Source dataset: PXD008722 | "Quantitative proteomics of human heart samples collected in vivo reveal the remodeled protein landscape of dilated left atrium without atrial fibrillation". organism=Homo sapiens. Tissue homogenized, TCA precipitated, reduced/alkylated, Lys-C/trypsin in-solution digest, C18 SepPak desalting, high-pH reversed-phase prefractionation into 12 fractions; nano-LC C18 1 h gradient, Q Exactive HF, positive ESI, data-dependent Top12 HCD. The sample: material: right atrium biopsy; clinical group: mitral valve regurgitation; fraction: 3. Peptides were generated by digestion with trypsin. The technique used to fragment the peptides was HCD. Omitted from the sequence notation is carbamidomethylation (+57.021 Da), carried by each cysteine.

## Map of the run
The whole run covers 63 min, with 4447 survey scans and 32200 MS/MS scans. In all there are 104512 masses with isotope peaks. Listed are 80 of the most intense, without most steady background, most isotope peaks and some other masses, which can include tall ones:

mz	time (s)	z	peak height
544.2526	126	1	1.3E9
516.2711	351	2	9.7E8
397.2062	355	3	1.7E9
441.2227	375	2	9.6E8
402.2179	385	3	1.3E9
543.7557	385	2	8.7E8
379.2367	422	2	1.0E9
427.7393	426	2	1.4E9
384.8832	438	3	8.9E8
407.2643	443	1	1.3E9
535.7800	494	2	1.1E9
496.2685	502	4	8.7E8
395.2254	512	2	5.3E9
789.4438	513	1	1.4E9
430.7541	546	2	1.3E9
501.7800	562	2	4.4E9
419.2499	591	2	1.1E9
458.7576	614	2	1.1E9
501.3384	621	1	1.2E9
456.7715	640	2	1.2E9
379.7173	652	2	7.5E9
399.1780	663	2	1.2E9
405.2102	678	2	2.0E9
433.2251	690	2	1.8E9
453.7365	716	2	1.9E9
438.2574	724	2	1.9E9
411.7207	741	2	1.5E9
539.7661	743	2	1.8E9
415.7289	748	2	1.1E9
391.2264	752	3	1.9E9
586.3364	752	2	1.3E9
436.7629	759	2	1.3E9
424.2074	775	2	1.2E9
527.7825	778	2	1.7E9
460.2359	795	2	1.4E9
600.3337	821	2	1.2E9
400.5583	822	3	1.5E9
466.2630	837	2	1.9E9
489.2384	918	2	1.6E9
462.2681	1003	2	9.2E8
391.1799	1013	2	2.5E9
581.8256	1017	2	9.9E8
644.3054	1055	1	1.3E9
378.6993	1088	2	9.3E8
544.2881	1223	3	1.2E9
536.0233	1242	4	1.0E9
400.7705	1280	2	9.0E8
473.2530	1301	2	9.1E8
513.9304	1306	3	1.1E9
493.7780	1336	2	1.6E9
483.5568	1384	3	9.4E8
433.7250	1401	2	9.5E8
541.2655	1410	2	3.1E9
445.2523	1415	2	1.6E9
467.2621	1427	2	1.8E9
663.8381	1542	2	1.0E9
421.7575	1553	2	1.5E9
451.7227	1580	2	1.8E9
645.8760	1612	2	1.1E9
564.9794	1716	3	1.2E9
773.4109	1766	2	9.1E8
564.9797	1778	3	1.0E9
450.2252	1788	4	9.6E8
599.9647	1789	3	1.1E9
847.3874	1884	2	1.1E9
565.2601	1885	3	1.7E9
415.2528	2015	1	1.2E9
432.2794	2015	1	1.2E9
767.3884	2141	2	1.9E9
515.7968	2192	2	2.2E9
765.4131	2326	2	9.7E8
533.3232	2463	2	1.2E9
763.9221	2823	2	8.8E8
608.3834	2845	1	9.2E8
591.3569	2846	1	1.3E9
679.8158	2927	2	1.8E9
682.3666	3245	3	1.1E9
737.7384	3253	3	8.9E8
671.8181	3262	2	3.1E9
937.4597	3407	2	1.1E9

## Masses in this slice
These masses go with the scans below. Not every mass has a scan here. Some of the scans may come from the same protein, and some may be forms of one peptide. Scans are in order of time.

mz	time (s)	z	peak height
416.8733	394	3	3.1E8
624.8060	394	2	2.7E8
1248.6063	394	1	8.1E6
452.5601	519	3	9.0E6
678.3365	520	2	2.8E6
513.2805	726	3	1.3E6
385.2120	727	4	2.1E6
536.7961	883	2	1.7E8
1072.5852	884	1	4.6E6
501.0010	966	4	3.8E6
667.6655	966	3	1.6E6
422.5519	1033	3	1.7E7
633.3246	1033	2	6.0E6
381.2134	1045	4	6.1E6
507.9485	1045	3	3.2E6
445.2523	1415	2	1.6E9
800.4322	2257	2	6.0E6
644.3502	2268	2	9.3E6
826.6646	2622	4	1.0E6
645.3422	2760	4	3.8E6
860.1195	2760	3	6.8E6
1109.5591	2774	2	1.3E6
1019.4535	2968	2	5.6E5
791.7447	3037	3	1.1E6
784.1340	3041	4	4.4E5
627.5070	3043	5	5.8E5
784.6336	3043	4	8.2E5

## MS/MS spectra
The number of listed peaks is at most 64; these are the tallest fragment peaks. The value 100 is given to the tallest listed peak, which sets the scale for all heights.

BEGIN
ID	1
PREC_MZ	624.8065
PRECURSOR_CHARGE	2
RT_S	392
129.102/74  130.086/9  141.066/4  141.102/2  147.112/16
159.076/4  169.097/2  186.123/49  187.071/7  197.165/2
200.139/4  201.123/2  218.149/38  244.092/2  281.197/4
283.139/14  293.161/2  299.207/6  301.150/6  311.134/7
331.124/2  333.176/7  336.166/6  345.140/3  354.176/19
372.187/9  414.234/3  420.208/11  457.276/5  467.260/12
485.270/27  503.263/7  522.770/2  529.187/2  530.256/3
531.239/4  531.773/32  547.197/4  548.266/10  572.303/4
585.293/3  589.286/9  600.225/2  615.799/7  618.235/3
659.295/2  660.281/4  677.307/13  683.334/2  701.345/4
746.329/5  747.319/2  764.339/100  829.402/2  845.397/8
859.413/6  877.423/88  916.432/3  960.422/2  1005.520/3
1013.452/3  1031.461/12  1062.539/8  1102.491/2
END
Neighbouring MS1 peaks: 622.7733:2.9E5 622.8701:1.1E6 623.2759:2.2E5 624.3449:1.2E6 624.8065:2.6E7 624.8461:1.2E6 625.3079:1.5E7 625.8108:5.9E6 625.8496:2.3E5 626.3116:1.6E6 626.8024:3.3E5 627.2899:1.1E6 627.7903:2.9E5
Assignments: y1-H2O at 129.102; y1-NH3 at 130.086; y1 at 147.112; a2 at 159.076; internal GK at 186.123; b2 at 187.071; y2-H2O at 200.139; y2-NH3 at 201.123; y2 at 218.149; b3 at 244.092; internal GKI at 299.207; internal DGK at 301.150; internal QSD at 331.124; y3 at 333.176; internal SEQ at 345.140; b4-H2O at 354.176; b4 at 372.187; internal DGKI at 414.234; y4 at 420.208; a5 at 457.276; b5-H2O at 467.260; b5 at 485.270; y9++ at 503.263; y10-H2O++ at 522.770; y5-H2O at 530.256; y5-NH3 at 531.239; y10++ at 531.773; y5 at 548.266; b6 at 572.303; y11++ at 589.286; p-H2O++ at 615.799; y6-H2O at 659.295; y6-NH3 at 660.281; y6 at 677.307; b7-H2O at 683.334; b7 at 701.345; y7-H2O at 746.329; y7-NH3 at 747.319; y7 at 764.339; b8 at 829.402; y8-H2O at 859.413; y8 at 877.423; b9 at 916.432; y9 at 1005.520; b10-H2O at 1013.452; b10 at 1031.461; y10 at 1062.539; b11 at 1102.491
Sequence: ADGKISEQSDAK (very strong, 99%)

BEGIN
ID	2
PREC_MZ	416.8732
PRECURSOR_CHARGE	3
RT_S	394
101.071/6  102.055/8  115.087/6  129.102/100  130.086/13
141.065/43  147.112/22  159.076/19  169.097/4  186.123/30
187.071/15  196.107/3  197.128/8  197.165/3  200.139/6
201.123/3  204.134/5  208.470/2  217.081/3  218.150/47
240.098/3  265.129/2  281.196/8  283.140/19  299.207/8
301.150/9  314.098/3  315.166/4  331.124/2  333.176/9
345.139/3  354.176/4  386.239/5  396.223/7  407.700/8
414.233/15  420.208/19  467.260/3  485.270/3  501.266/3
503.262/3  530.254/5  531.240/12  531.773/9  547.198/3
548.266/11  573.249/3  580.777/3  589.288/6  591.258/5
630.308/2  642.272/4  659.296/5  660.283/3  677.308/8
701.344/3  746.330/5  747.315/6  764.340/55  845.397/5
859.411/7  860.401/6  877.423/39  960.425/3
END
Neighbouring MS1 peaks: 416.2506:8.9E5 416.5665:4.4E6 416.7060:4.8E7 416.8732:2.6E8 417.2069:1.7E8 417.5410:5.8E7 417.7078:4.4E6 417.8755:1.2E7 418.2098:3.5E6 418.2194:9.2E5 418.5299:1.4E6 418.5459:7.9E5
Same neutral mass as scan 1, in a different charge state and at about the same time. The peaks in common include that scan's y4, y5, y6, y7, y8, y9++, y10++ and y11++.
Assignments: imm Q at 101.071; imm E at 102.055; y1-H2O at 129.102; y1-NH3 at 130.086; y1 at 147.112; a2 at 159.076; internal GK at 186.123; b2 at 187.071; y2-H2O at 200.139; y2-NH3 at 201.123; internal SE at 217.081; y2 at 218.150; internal GKI at 299.207; internal DGK at 301.150; y3-H2O at 315.166; internal QSD at 331.124; y3 at 333.176; internal SEQ at 345.139; b4-H2O at 354.176; internal GKIS at 386.239; internal DGKI at 414.233; y4 at 420.208; b5-H2O at 467.260; b5 at 485.270; y9++ at 503.262; y5-H2O at 530.254; y5-NH3 at 531.240; y10++ at 531.773; y5 at 548.266; y11-NH3++ at 580.777; y11++ at 589.288; y6-H2O at 659.296; y6-NH3 at 660.283; y6 at 677.308; b7 at 701.344; y7-H2O at 746.330; y7-NH3 at 747.315; y7 at 764.340; y8-H2O at 859.411; y8-NH3 at 860.401; y8 at 877.423
Sequence: ADGKISEQSDAK (very strong, 99%)

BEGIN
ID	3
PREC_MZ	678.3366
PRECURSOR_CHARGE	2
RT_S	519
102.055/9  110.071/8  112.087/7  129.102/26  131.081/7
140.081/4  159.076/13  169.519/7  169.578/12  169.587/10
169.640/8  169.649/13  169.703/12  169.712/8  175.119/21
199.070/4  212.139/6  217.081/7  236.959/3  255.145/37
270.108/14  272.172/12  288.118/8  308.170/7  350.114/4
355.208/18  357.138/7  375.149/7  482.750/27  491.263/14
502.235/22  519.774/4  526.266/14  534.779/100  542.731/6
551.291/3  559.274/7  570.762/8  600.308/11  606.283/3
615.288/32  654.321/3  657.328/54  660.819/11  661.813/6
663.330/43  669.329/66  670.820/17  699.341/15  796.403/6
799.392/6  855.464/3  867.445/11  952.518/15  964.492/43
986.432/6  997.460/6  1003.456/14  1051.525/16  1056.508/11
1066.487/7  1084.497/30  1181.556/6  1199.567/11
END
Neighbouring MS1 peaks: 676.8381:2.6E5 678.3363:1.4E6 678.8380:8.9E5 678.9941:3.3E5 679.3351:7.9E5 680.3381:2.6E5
Assignments: imm E at 102.055; imm R-NH3 at 112.087; a2 at 131.081; b2 at 159.076; y1 at 175.119; internal SE-H2O at 199.070; internal SE at 217.081; y2-NH3 at 255.145; b3-H2O at 270.108; y2 at 272.172; b3 at 288.118; b4-H2O at 357.138; b4 at 375.149; y10-NH3++ at 482.750; y10++ at 491.263; y11-NH3++ at 526.266; y11++ at 534.779; y6 at 600.308; y7 at 657.328; p-H2O++ at 669.329; b7 at 699.341; y8-NH3 at 796.403; y9-NH3 at 867.445; y10-NH3 at 964.492; b11 at 997.460; y11-NH3 at 1051.525; a12 at 1056.508; b12-H2O at 1066.487; b12 at 1084.497; b13 at 1181.556
Sequence: ASESPARGPSGSPR (very strong, 99%)

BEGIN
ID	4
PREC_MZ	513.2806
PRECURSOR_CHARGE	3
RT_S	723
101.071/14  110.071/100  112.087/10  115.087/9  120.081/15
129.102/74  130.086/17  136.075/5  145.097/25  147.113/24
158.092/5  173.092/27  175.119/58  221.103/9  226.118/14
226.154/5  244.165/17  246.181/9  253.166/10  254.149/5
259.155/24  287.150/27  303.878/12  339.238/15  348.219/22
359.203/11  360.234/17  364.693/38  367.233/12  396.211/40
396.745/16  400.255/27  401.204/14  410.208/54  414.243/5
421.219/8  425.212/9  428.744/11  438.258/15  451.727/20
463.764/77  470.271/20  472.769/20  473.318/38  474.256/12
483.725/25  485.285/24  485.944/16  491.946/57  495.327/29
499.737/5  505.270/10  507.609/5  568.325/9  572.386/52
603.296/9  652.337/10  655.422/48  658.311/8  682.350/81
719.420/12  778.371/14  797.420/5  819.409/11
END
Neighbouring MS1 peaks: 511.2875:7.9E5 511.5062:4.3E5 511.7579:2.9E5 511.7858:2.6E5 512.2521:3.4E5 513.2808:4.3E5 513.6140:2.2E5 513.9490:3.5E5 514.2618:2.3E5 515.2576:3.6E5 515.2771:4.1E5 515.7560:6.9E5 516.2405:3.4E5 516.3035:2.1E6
Assignments: imm H at 110.071; imm R-NH3 at 112.087; y1-NH3 at 158.092; y1 at 175.119; b2-NH3 at 253.166; y3 at 360.234; y7-CH4SO++ at 396.745; b7-H2O++ at 401.204; b7++ at 410.208; y7++ at 428.744; b4 at 470.271; y4 at 473.318; b8++ at 483.725; p-CH4SO+++ at 491.946; y5 at 572.386; y6-CH4SO at 655.422; b6 at 682.350; y6 at 719.420; b7 at 819.409
Sequence: LRAEPDHM(ox)VLGKR (very strong, 99%)

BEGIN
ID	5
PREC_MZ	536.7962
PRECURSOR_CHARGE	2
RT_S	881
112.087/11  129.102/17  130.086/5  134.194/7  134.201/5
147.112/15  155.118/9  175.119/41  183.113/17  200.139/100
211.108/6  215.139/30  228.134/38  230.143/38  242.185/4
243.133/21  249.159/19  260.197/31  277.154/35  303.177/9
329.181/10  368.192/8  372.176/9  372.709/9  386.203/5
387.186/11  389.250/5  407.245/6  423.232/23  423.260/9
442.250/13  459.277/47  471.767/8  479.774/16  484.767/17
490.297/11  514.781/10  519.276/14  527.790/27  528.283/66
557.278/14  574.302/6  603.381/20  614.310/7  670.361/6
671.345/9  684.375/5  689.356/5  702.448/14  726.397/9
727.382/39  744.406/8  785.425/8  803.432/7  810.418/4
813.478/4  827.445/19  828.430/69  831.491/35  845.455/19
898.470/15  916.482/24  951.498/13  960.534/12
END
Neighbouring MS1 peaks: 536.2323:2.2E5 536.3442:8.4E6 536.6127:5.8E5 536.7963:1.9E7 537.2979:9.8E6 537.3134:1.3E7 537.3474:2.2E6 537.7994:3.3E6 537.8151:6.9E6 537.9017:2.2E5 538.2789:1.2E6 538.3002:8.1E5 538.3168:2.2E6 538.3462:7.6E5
Assignments: imm R-NH3 at 112.087; y1 at 175.119; a2 at 200.139; b2-NH3 at 211.108; internal LT at 215.139; b2 at 228.134; b3 at 329.181; b4-H2O at 368.192; y6++ at 372.709; b4 at 386.203; internal TGLN(deam) at 387.186; y7++ at 423.232; y3-NH3 at 442.250; y3 at 459.277; y8++ at 479.774; p-H2O++ at 527.790; p-NH3++ at 528.283; y4-NH3 at 557.278; y4 at 574.302; b6 at 614.310; y5-NH3 at 670.361; y6-NH3 at 727.382; y6 at 744.406; y7-H2O at 827.445; y7-NH3 at 828.430; y7 at 845.455; b8 at 898.470
Sequence: NLTGLN(deam)QRR (very strong, 99%)

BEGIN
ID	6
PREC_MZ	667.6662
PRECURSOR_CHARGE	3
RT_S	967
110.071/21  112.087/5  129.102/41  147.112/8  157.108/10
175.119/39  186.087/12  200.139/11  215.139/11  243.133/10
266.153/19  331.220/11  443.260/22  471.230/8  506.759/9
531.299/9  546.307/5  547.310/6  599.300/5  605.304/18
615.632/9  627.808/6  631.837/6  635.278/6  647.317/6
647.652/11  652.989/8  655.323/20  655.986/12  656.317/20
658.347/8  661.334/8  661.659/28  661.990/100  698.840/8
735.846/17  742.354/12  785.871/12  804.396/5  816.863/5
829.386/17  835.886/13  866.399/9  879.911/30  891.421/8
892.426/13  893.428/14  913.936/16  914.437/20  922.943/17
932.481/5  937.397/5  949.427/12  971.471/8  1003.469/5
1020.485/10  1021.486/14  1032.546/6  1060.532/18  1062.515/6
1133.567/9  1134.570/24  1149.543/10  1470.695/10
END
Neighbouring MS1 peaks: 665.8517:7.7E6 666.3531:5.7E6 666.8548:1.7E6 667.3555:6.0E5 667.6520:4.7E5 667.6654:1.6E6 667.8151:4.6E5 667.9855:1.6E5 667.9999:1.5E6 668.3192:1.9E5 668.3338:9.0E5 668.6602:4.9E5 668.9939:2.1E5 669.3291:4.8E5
Assignments: imm H at 110.071; imm R-NH3 at 112.087; y1-H2O at 157.108; y1 at 175.119; internal QG at 186.087; y4++ at 266.153; y2 at 331.220; y8++ at 471.230; y4 at 531.299; b10++ at 599.300; y16+++ at 615.632; b11++ at 627.808; p-H2O+++ at 661.659; p-NH3+++ at 661.990; b13++ at 735.846; y7 at 804.396; y14++ at 816.863; b15++ at 835.886; y15++ at 866.399; b16++ at 913.936; y16-NH3++ at 914.437; y16++ at 922.943; b8 at 932.481; b9 at 1060.532; b13 at 1470.695
Sequence: RLVACFQGQHGTDAERR (very strong, 99%)

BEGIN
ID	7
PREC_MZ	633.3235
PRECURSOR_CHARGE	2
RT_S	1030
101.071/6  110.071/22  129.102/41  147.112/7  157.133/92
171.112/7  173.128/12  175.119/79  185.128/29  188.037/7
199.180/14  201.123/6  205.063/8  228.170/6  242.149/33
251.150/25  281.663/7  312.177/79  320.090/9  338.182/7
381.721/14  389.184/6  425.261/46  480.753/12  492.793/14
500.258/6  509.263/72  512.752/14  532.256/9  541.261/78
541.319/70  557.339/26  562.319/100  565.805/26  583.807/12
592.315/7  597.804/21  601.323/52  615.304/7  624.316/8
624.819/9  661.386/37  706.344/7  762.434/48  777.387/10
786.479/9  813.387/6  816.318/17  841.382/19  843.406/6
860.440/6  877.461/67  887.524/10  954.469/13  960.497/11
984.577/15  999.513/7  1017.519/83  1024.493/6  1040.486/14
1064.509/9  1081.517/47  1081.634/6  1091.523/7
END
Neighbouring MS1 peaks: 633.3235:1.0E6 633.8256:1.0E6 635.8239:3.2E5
Assignments: imm H at 110.071; a2 at 157.133; internal LG at 171.112; internal TV-CO at 173.128; y1 at 175.119; b2 at 185.128; internal TV at 201.123; internal GM(ox) at 205.063; b3 at 242.149; internal HI at 251.150; y2 at 312.177; internal GM(ox)D at 320.090; internal TVH at 338.182; y6++ at 381.721; b4 at 389.184; y3 at 425.261; y8-CH4SO++ at 480.753; y9-CH4SO++ at 509.263; y8++ at 512.752; y9-H2O++ at 532.256; y9++ at 541.261; y4 at 562.319; y10-CH4SO++ at 565.805; y10++ at 597.804; p-CH4SO++ at 601.323; p-H2O++ at 624.316; p-H2O++ isotope at 624.819; y5 at 661.386; y6 at 762.434; b8-CH4SO at 777.387; a8 at 813.387; b8 at 841.382; y7-NH3 at 860.440; y7 at 877.461; b9 at 954.469; y8-CH4SO at 960.497; y9-CH4SO at 1017.519; y8 at 1024.493; y9 at 1081.517; b10 at 1091.523
Sequence: ALGM(ox)DTVHIHR (very strong, 99%)

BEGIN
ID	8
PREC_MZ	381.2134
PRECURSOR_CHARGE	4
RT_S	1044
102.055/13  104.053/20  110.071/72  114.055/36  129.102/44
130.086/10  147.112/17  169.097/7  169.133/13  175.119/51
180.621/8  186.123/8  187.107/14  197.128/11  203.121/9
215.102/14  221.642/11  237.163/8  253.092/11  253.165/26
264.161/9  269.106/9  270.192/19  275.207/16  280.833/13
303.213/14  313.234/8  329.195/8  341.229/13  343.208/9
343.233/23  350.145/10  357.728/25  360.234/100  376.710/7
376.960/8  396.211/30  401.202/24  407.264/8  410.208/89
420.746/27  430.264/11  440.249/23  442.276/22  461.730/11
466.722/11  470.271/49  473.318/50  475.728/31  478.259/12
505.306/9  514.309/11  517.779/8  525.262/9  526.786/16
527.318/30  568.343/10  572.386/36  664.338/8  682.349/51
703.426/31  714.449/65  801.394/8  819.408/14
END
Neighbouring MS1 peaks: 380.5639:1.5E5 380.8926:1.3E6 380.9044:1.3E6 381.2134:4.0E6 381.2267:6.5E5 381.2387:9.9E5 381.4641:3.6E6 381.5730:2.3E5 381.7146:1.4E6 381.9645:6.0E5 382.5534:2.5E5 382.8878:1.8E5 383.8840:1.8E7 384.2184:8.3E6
Against scan 4, this peptide measures about 16.00 Da lighter. Shared peaks include that scan's b4, b6, b7, b7++, y1, y3, y4 and y5. Shifted by that mass, divided by the ion's charge: scan 4's b8++ to 475.728, y6 to 703.426, y7++ to 420.746.
Assignments: imm E at 102.055; imm M at 104.053; imm H at 110.071; y1 at 175.119; y3++ at 180.621; internal GK at 186.123; y4++ at 237.163; internal DH at 253.092; b2-NH3 at 253.165; internal HM at 269.106; b2 at 270.192; y7+++ at 280.833; y2 at 303.213; a3 at 313.234; b3 at 341.229; y3-NH3 at 343.208; internal PDH at 350.145; y3 at 360.234; p-H2O++++ at 376.710; p-NH3++++ at 376.960; b7-H2O++ at 401.202; b7++ at 410.208; y7++ at 420.746; a4 at 442.276; b8-H2O++ at 466.722; b4 at 470.271; y4 at 473.318; b8++ at 475.728; y8++ at 478.259; y9-H2O++ at 517.779; b9++ at 525.262; y9++ at 526.786; y5 at 572.386; b6-H2O at 664.338; b6 at 682.349; y6 at 703.426; b7-H2O at 801.394; b7 at 819.408
Sequence: LRAEPDHMVLGKR (very strong, 99%)

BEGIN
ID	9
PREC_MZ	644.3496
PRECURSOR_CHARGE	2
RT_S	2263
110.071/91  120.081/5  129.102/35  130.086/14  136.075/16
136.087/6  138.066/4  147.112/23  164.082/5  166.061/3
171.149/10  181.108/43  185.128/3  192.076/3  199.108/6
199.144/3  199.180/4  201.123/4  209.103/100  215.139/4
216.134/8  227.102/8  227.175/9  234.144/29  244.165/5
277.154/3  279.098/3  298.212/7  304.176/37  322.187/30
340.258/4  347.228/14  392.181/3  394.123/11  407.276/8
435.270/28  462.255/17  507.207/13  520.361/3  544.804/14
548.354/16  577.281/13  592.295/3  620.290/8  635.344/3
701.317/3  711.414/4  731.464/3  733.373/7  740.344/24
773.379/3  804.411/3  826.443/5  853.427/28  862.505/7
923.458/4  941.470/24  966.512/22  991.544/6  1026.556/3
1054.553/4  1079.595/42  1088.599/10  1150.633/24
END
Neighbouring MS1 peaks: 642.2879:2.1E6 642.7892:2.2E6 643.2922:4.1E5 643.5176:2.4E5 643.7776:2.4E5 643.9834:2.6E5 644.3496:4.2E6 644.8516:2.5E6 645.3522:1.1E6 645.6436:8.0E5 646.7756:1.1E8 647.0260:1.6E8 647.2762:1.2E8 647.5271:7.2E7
Assignments: imm H at 110.071; y1-H2O at 129.102; y1-NH3 at 130.086; imm Y at 136.075; y1 at 147.112; a2 at 181.108; internal AL at 185.128; internal LI-CO at 199.180; internal LS at 201.123; b2 at 209.103; y2-H2O at 216.134; internal LI at 227.175; y2 at 234.144; internal IY at 277.154; internal YD at 279.098; internal ALI at 298.212; b3-H2O at 304.176; b3 at 322.187; internal LII at 340.258; y3 at 347.228; internal IYD at 392.181; internal YDD at 394.123; a4 at 407.276; b4 at 435.270; y4 at 462.255; internal IYDD at 507.207; a5 at 520.361; b5 at 548.354; y5 at 577.281; p-H2O++ at 635.344; b6 at 711.414; y6 at 740.344; b7 at 826.443; y7 at 853.427; b8-H2O at 923.458; b8 at 941.470; y8 at 966.512; a9 at 1026.556; b9 at 1054.553; y9 at 1079.595; y10 at 1150.633
Sequence: HALIIYDDLSK (very strong, 99%)

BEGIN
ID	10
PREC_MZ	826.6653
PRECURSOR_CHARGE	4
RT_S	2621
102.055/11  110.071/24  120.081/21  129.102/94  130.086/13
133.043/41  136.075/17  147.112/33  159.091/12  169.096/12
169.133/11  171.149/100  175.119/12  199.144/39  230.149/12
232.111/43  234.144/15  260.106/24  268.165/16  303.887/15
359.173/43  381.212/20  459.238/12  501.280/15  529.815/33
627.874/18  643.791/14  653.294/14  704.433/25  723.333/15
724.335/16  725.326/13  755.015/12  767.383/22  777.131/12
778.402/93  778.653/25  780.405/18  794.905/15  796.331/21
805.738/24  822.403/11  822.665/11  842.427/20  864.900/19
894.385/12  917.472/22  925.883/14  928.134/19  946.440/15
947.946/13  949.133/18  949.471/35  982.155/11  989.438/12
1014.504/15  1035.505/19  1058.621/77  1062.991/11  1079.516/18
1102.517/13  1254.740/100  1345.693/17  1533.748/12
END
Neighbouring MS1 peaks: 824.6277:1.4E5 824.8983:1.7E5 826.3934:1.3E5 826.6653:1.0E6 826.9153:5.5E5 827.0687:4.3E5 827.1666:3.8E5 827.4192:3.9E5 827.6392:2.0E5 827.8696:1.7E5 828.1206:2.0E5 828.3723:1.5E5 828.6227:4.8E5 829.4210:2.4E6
Assignments: imm E at 102.055; imm H at 110.071; imm F at 120.081; y1-H2O at 129.102; y1-NH3 at 130.086; imm C(cam) at 133.043; imm Y at 136.075; y1 at 147.112; a2 at 171.149; b2 at 199.144; internal VC-CO at 232.111; y2 at 234.144; internal VC at 260.106; b3 at 359.173; y3 at 381.212; y9++ at 529.815; y11++ at 627.874; y6 at 704.433; y24+++ at 949.133; y24+++ isotope at 949.471; y25+++ at 982.155; y26+++ at 1035.505; y9 at 1058.621; y11 at 1254.740
Sequence: VVCVGM(ox)NYVDHCKEQNVPVPKEPIIFSK picked at isotope +1 (strong, 85%); alternatively something else (very weak, 15%)

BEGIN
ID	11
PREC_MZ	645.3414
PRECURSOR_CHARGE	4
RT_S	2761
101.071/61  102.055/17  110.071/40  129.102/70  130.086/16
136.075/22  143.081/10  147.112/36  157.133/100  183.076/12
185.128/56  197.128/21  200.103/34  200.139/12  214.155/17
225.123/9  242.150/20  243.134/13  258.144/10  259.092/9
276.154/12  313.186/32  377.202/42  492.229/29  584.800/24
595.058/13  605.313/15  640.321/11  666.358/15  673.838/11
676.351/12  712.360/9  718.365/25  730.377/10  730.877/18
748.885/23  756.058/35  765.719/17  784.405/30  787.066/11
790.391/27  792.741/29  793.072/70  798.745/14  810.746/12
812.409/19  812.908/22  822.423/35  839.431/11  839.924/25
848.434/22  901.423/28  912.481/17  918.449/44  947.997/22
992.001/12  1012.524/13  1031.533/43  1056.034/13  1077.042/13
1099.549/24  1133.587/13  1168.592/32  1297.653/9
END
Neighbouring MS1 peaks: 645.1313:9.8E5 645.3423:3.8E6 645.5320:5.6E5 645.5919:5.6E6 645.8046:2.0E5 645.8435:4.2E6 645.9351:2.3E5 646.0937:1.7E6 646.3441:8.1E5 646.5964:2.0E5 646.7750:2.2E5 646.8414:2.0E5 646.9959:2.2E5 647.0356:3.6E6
Assignments: imm Q at 101.071; imm E at 102.055; imm H at 110.071; y1-H2O at 129.102; y1-NH3 at 130.086; y1 at 147.112; a2 at 157.133; b2 at 185.128; internal AQ at 200.103; internal AK at 200.139; internal QL-CO at 214.155; internal LE-H2O at 225.123; internal QL at 242.150; internal LE at 243.134; y2-H2O at 258.144; internal EE at 259.092; y2 at 276.154; b3 at 313.186; y3 at 377.202; y4 at 492.229; y10++ at 584.800; y5 at 605.313; y11-NH3++ at 640.321; y6 at 676.351; y19+++ at 718.365; y13++ at 748.885; y20+++ at 756.058; y14++ at 784.405; y7 at 790.391; y21+++ at 798.745; y22+++ at 822.423; y15-H2O++ at 839.431; y15-NH3++ at 839.924; y15++ at 848.434; y8-NH3 at 901.423; y16++ at 912.481; y8 at 918.449; y17++ at 947.997; y18++ at 1012.524; y9 at 1031.533; y19++ at 1077.042; y20++ at 1133.587; y10 at 1168.592
Sequence: LAQLEEAKQASIQHIQNAIDTEK (very strong, 99%)

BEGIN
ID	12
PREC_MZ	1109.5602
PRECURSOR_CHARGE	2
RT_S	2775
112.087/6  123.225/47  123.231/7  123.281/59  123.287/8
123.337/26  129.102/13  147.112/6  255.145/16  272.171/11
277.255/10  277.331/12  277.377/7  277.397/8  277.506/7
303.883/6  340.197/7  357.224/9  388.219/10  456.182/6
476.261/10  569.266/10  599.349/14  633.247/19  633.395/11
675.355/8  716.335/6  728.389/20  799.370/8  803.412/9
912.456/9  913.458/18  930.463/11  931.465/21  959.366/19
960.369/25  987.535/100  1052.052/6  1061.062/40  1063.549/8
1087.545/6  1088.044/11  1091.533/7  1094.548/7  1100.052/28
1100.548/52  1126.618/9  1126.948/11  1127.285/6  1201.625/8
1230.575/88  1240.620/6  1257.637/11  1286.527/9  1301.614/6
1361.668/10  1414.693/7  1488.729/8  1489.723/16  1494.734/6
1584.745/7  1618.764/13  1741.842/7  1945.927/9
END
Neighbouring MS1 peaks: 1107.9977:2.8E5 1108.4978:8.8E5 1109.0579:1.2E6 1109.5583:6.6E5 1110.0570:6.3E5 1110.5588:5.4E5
Assignments: imm R-NH3 at 112.087; y2-NH3 at 255.145; y2 at 272.171; b3-NH3 at 340.197; b3 at 357.224; y4 at 476.261; b5 at 599.349; y6 at 675.355; b6 at 728.389; y7 at 803.412; y9 at 987.535; p-H2O++ at 1100.052; p-NH3++ at 1100.548; y11 at 1201.625; b10 at 1230.575; b11 at 1301.614; y12 at 1361.668; b12 at 1414.693; y13 at 1489.723; y14 at 1618.764; b15 at 1741.842; b17 at 1945.927
Sequence: LSRLEEQCVDALQAQGFPR picked at isotope +1 (very strong, 99%)

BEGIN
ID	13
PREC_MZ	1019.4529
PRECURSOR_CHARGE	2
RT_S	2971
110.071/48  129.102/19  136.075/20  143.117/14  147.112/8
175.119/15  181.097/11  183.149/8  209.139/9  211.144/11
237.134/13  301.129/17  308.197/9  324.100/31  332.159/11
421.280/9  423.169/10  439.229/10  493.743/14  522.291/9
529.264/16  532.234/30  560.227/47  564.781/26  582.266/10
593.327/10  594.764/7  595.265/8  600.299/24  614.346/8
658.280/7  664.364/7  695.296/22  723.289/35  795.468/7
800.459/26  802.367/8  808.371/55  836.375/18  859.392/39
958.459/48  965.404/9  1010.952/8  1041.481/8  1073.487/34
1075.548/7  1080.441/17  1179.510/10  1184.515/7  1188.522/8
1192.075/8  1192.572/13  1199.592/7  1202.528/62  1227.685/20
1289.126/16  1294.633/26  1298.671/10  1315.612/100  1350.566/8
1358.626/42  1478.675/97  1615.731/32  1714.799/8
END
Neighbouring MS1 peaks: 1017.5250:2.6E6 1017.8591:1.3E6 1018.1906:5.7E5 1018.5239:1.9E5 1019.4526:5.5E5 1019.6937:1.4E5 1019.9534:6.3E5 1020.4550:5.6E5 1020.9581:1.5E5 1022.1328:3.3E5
Assignments: imm H at 110.071; imm Y at 136.075; y1 at 175.119; internal VH-CO at 209.139; internal VH at 237.134; internal HY at 301.129; b2 at 324.100; b3 at 423.169; y3 at 439.229; a4 at 532.234; b4 at 560.227; a5 at 695.296; b5 at 723.289; y6 at 802.367; y13++ at 808.371; b6 at 836.375; y7 at 859.392; y8 at 958.459; y9 at 1073.487; b8 at 1080.441; b9 at 1179.510; y10-H2O at 1184.515; y10 at 1202.528; y11 at 1315.612; y12 at 1478.675; y13 at 1615.731; y14 at 1714.799
Sequence: YCVHYLEDVGSFEYTR (very strong, 99%)

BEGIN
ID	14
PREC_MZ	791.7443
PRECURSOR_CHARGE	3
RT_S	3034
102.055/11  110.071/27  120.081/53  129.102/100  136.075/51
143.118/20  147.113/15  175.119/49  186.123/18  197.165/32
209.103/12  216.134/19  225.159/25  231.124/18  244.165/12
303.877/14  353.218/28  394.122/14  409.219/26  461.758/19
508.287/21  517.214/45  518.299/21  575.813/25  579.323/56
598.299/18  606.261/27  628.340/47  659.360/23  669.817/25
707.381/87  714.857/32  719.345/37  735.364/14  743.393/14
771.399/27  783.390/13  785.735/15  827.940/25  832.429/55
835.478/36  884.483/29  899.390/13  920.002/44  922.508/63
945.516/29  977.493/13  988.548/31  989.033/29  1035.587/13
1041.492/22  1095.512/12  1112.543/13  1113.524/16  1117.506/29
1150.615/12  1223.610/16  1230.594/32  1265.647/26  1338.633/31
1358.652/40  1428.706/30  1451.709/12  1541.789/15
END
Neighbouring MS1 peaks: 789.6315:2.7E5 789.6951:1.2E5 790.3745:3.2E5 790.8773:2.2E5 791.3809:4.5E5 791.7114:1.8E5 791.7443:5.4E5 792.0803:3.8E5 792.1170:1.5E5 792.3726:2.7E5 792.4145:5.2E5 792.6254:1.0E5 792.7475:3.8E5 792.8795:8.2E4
Assignments: imm H at 110.071; imm Y at 136.075; y1 at 175.119; internal GK at 186.123; internal HA at 209.103; internal SK at 216.134; internal YDD at 394.122; y3 at 409.219; y8++ at 461.758; y4 at 508.287; b5-H2O at 517.214; y9++ at 518.299; y10++ at 575.813; y5 at 579.323; b6 at 606.261; b12++ at 669.817; y6 at 707.381; y12++ at 714.857; b7 at 719.345; y13++ at 771.399; p-H2O+++ at 785.735; y14++ at 827.940; b8 at 832.429; y7 at 835.478; y15++ at 884.483; y16++ at 920.002; y8 at 922.508; b9 at 945.516; y9 at 1035.587; y10 at 1150.615; b11 at 1223.610; y11 at 1265.647; b12 at 1338.633; y12 at 1428.706; b13 at 1451.709; y13 at 1541.789
Sequence: DN(-nh3)GKHALIIYDDLSKQAVAYR (moderate, 70%); alternatively something else (very weak, 30%)

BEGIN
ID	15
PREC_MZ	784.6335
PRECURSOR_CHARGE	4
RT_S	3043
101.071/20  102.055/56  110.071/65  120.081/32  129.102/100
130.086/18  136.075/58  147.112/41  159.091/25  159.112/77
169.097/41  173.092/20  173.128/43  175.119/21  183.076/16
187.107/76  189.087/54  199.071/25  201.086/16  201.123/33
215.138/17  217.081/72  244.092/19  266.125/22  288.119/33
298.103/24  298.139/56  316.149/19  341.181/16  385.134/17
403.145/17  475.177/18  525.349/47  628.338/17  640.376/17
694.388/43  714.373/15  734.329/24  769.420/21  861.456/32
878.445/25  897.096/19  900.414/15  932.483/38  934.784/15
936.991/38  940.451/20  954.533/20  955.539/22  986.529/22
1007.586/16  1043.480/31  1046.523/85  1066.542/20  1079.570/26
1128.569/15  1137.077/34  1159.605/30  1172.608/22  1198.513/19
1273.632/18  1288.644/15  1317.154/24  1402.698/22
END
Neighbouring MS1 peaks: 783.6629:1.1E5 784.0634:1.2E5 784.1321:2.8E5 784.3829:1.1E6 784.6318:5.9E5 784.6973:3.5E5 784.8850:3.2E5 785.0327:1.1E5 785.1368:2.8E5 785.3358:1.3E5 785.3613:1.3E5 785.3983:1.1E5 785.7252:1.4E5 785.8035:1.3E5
Assignments: imm Q at 101.071; imm E at 102.055; imm H at 110.071; y1-H2O at 129.102; y1-NH3 at 130.086; imm Y at 136.075; y1 at 147.112; imm W at 159.091; a2 at 159.112; b2-H2O at 169.097; internal EA-CO at 173.092; internal VT-CO at 173.128; internal EA-H2O at 183.076; b2 at 187.107; internal SE-CO at 189.087; internal SE-H2O at 199.071; internal EA at 201.086; internal VT at 201.123; internal SE at 217.081; internal NE at 244.092; internal SEA at 288.119; b3-H2O at 298.139; b3 at 316.149; internal SEAD at 403.145; y4 at 525.349; y5 at 640.376; y6 at 769.420; y7 at 932.483; y15++ at 936.991; y16++ at 986.529; y8 at 1046.523; y17++ at 1079.570; y18-NH3++ at 1128.569; y18++ at 1137.077; y9 at 1159.605; y19++ at 1172.608; y10 at 1288.644; y11 at 1402.698
Sequence: VSEADSSNADWVTKQLNEINYEDHKLK picked at isotope +2 (very strong, 98%)

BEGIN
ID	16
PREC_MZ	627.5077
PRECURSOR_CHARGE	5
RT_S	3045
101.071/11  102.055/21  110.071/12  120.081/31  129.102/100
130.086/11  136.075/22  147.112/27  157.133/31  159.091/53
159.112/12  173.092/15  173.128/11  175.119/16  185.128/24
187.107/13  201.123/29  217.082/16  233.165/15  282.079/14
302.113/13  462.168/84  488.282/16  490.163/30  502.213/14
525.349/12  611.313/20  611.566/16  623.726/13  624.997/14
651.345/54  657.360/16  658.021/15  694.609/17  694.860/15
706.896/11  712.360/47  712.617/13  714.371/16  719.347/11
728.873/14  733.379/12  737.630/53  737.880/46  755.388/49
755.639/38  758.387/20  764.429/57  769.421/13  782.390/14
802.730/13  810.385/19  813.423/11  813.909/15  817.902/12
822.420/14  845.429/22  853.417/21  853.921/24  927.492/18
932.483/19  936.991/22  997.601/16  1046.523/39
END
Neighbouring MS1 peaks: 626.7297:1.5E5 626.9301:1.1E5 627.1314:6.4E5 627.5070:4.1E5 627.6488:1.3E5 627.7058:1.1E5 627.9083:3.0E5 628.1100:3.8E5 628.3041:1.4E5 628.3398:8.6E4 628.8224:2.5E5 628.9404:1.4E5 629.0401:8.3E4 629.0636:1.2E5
Assignments: imm Q at 101.071; imm E at 102.055; imm H at 110.071; y1-H2O at 129.102; y1-NH3 at 130.086; imm Y at 136.075; y1 at 147.112; imm W at 159.091; a2 at 159.112; b2 at 187.107; b5 at 502.213; y4 at 525.349; y15+++ at 624.997; y16+++ at 658.021; y12++ at 758.387; y6 at 769.421; y13-H2O++ at 813.423; y13-NH3++ at 813.909; y13++ at 822.420; y7 at 932.483; y15++ at 936.991; y8 at 1046.523
Sequence: VSEADSSNADWVTKQLNEINYEDHKLK (strong, 90%)

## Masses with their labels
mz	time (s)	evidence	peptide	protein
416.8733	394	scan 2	ADGKISEQSDAK	ATP5F1A
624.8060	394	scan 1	ADGKISEQSDAK	ATP5F1A
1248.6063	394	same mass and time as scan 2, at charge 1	ADGKISEQSDAK	ATP5F1A
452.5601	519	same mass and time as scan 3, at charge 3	ASESPARGPSGSPR	DYNC1LI2
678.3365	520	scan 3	ASESPARGPSGSPR	DYNC1LI2
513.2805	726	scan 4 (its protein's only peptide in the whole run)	LRAEPDHM(ox)VLGKR	IARS1 (rests on one peptide)
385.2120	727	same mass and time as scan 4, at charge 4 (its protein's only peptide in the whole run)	LRAEPDHM(ox)VLGKR	IARS1 (rests on one peptide)
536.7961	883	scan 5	NLTGLN(deam)QRR	COQ9
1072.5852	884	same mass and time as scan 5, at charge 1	NLTGLN(deam)QRR	COQ9
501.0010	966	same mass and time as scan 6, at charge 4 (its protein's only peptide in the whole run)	RLVACFQGQHGTDAERR	ARHGAP17 (rests on one peptide)
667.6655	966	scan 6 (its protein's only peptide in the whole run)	RLVACFQGQHGTDAERR	ARHGAP17 (rests on one peptide)
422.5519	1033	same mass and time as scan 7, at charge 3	ALGM(ox)DTVHIHR	OPLAH
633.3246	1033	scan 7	ALGM(ox)DTVHIHR	OPLAH
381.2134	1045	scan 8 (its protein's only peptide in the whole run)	LRAEPDHMVLGKR	IARS1 (rests on one peptide)
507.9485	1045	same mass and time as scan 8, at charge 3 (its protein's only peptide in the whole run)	LRAEPDHMVLGKR	IARS1 (rests on one peptide)
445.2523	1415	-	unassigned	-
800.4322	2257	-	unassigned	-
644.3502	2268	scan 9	HALIIYDDLSK	ATP5F1A
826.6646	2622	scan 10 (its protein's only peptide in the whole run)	VVCVGM(ox)NYVDHCKEQNVPVPKEPIIFSK picked at isotope +1	FAHD2B (or a close relative) (rests on one peptide)
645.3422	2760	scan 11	LAQLEEAKQASIQHIQNAIDTEK	ATP5PB
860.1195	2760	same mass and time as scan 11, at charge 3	LAQLEEAKQASIQHIQNAIDTEK	ATP5PB
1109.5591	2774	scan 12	LSRLEEQCVDALQAQGFPR picked at isotope +1	OPLAH
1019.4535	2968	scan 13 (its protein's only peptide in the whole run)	YCVHYLEDVGSFEYTR	GGPS1 (rests on one peptide)
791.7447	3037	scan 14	DN(-nh3)GKHALIIYDDLSKQAVAYR (uncertain)	ATP5F1A, if the peptide is right
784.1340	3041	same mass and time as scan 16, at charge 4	VSEADSSNADWVTKQLNEINYEDHKLK	CFB
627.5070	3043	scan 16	VSEADSSNADWVTKQLNEINYEDHKLK	CFB
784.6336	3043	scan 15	VSEADSSNADWVTKQLNEINYEDHKLK picked at isotope +2	CFB

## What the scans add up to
- Scans 1, 2 and 9: 2 peptides of ATP synthase F(1) complex subunit alpha, mitochondrial (ATP5F1A, P25705). These scans cover residues 306-316 and 528-539 of its 553 residues. Scan 14 may belong here too.
- Scans 7 and 12: 2 peptides of 5-oxoprolinase (OPLAH, O14841). These scans cover residues 502-512 and 551-569 of its 1288 residues.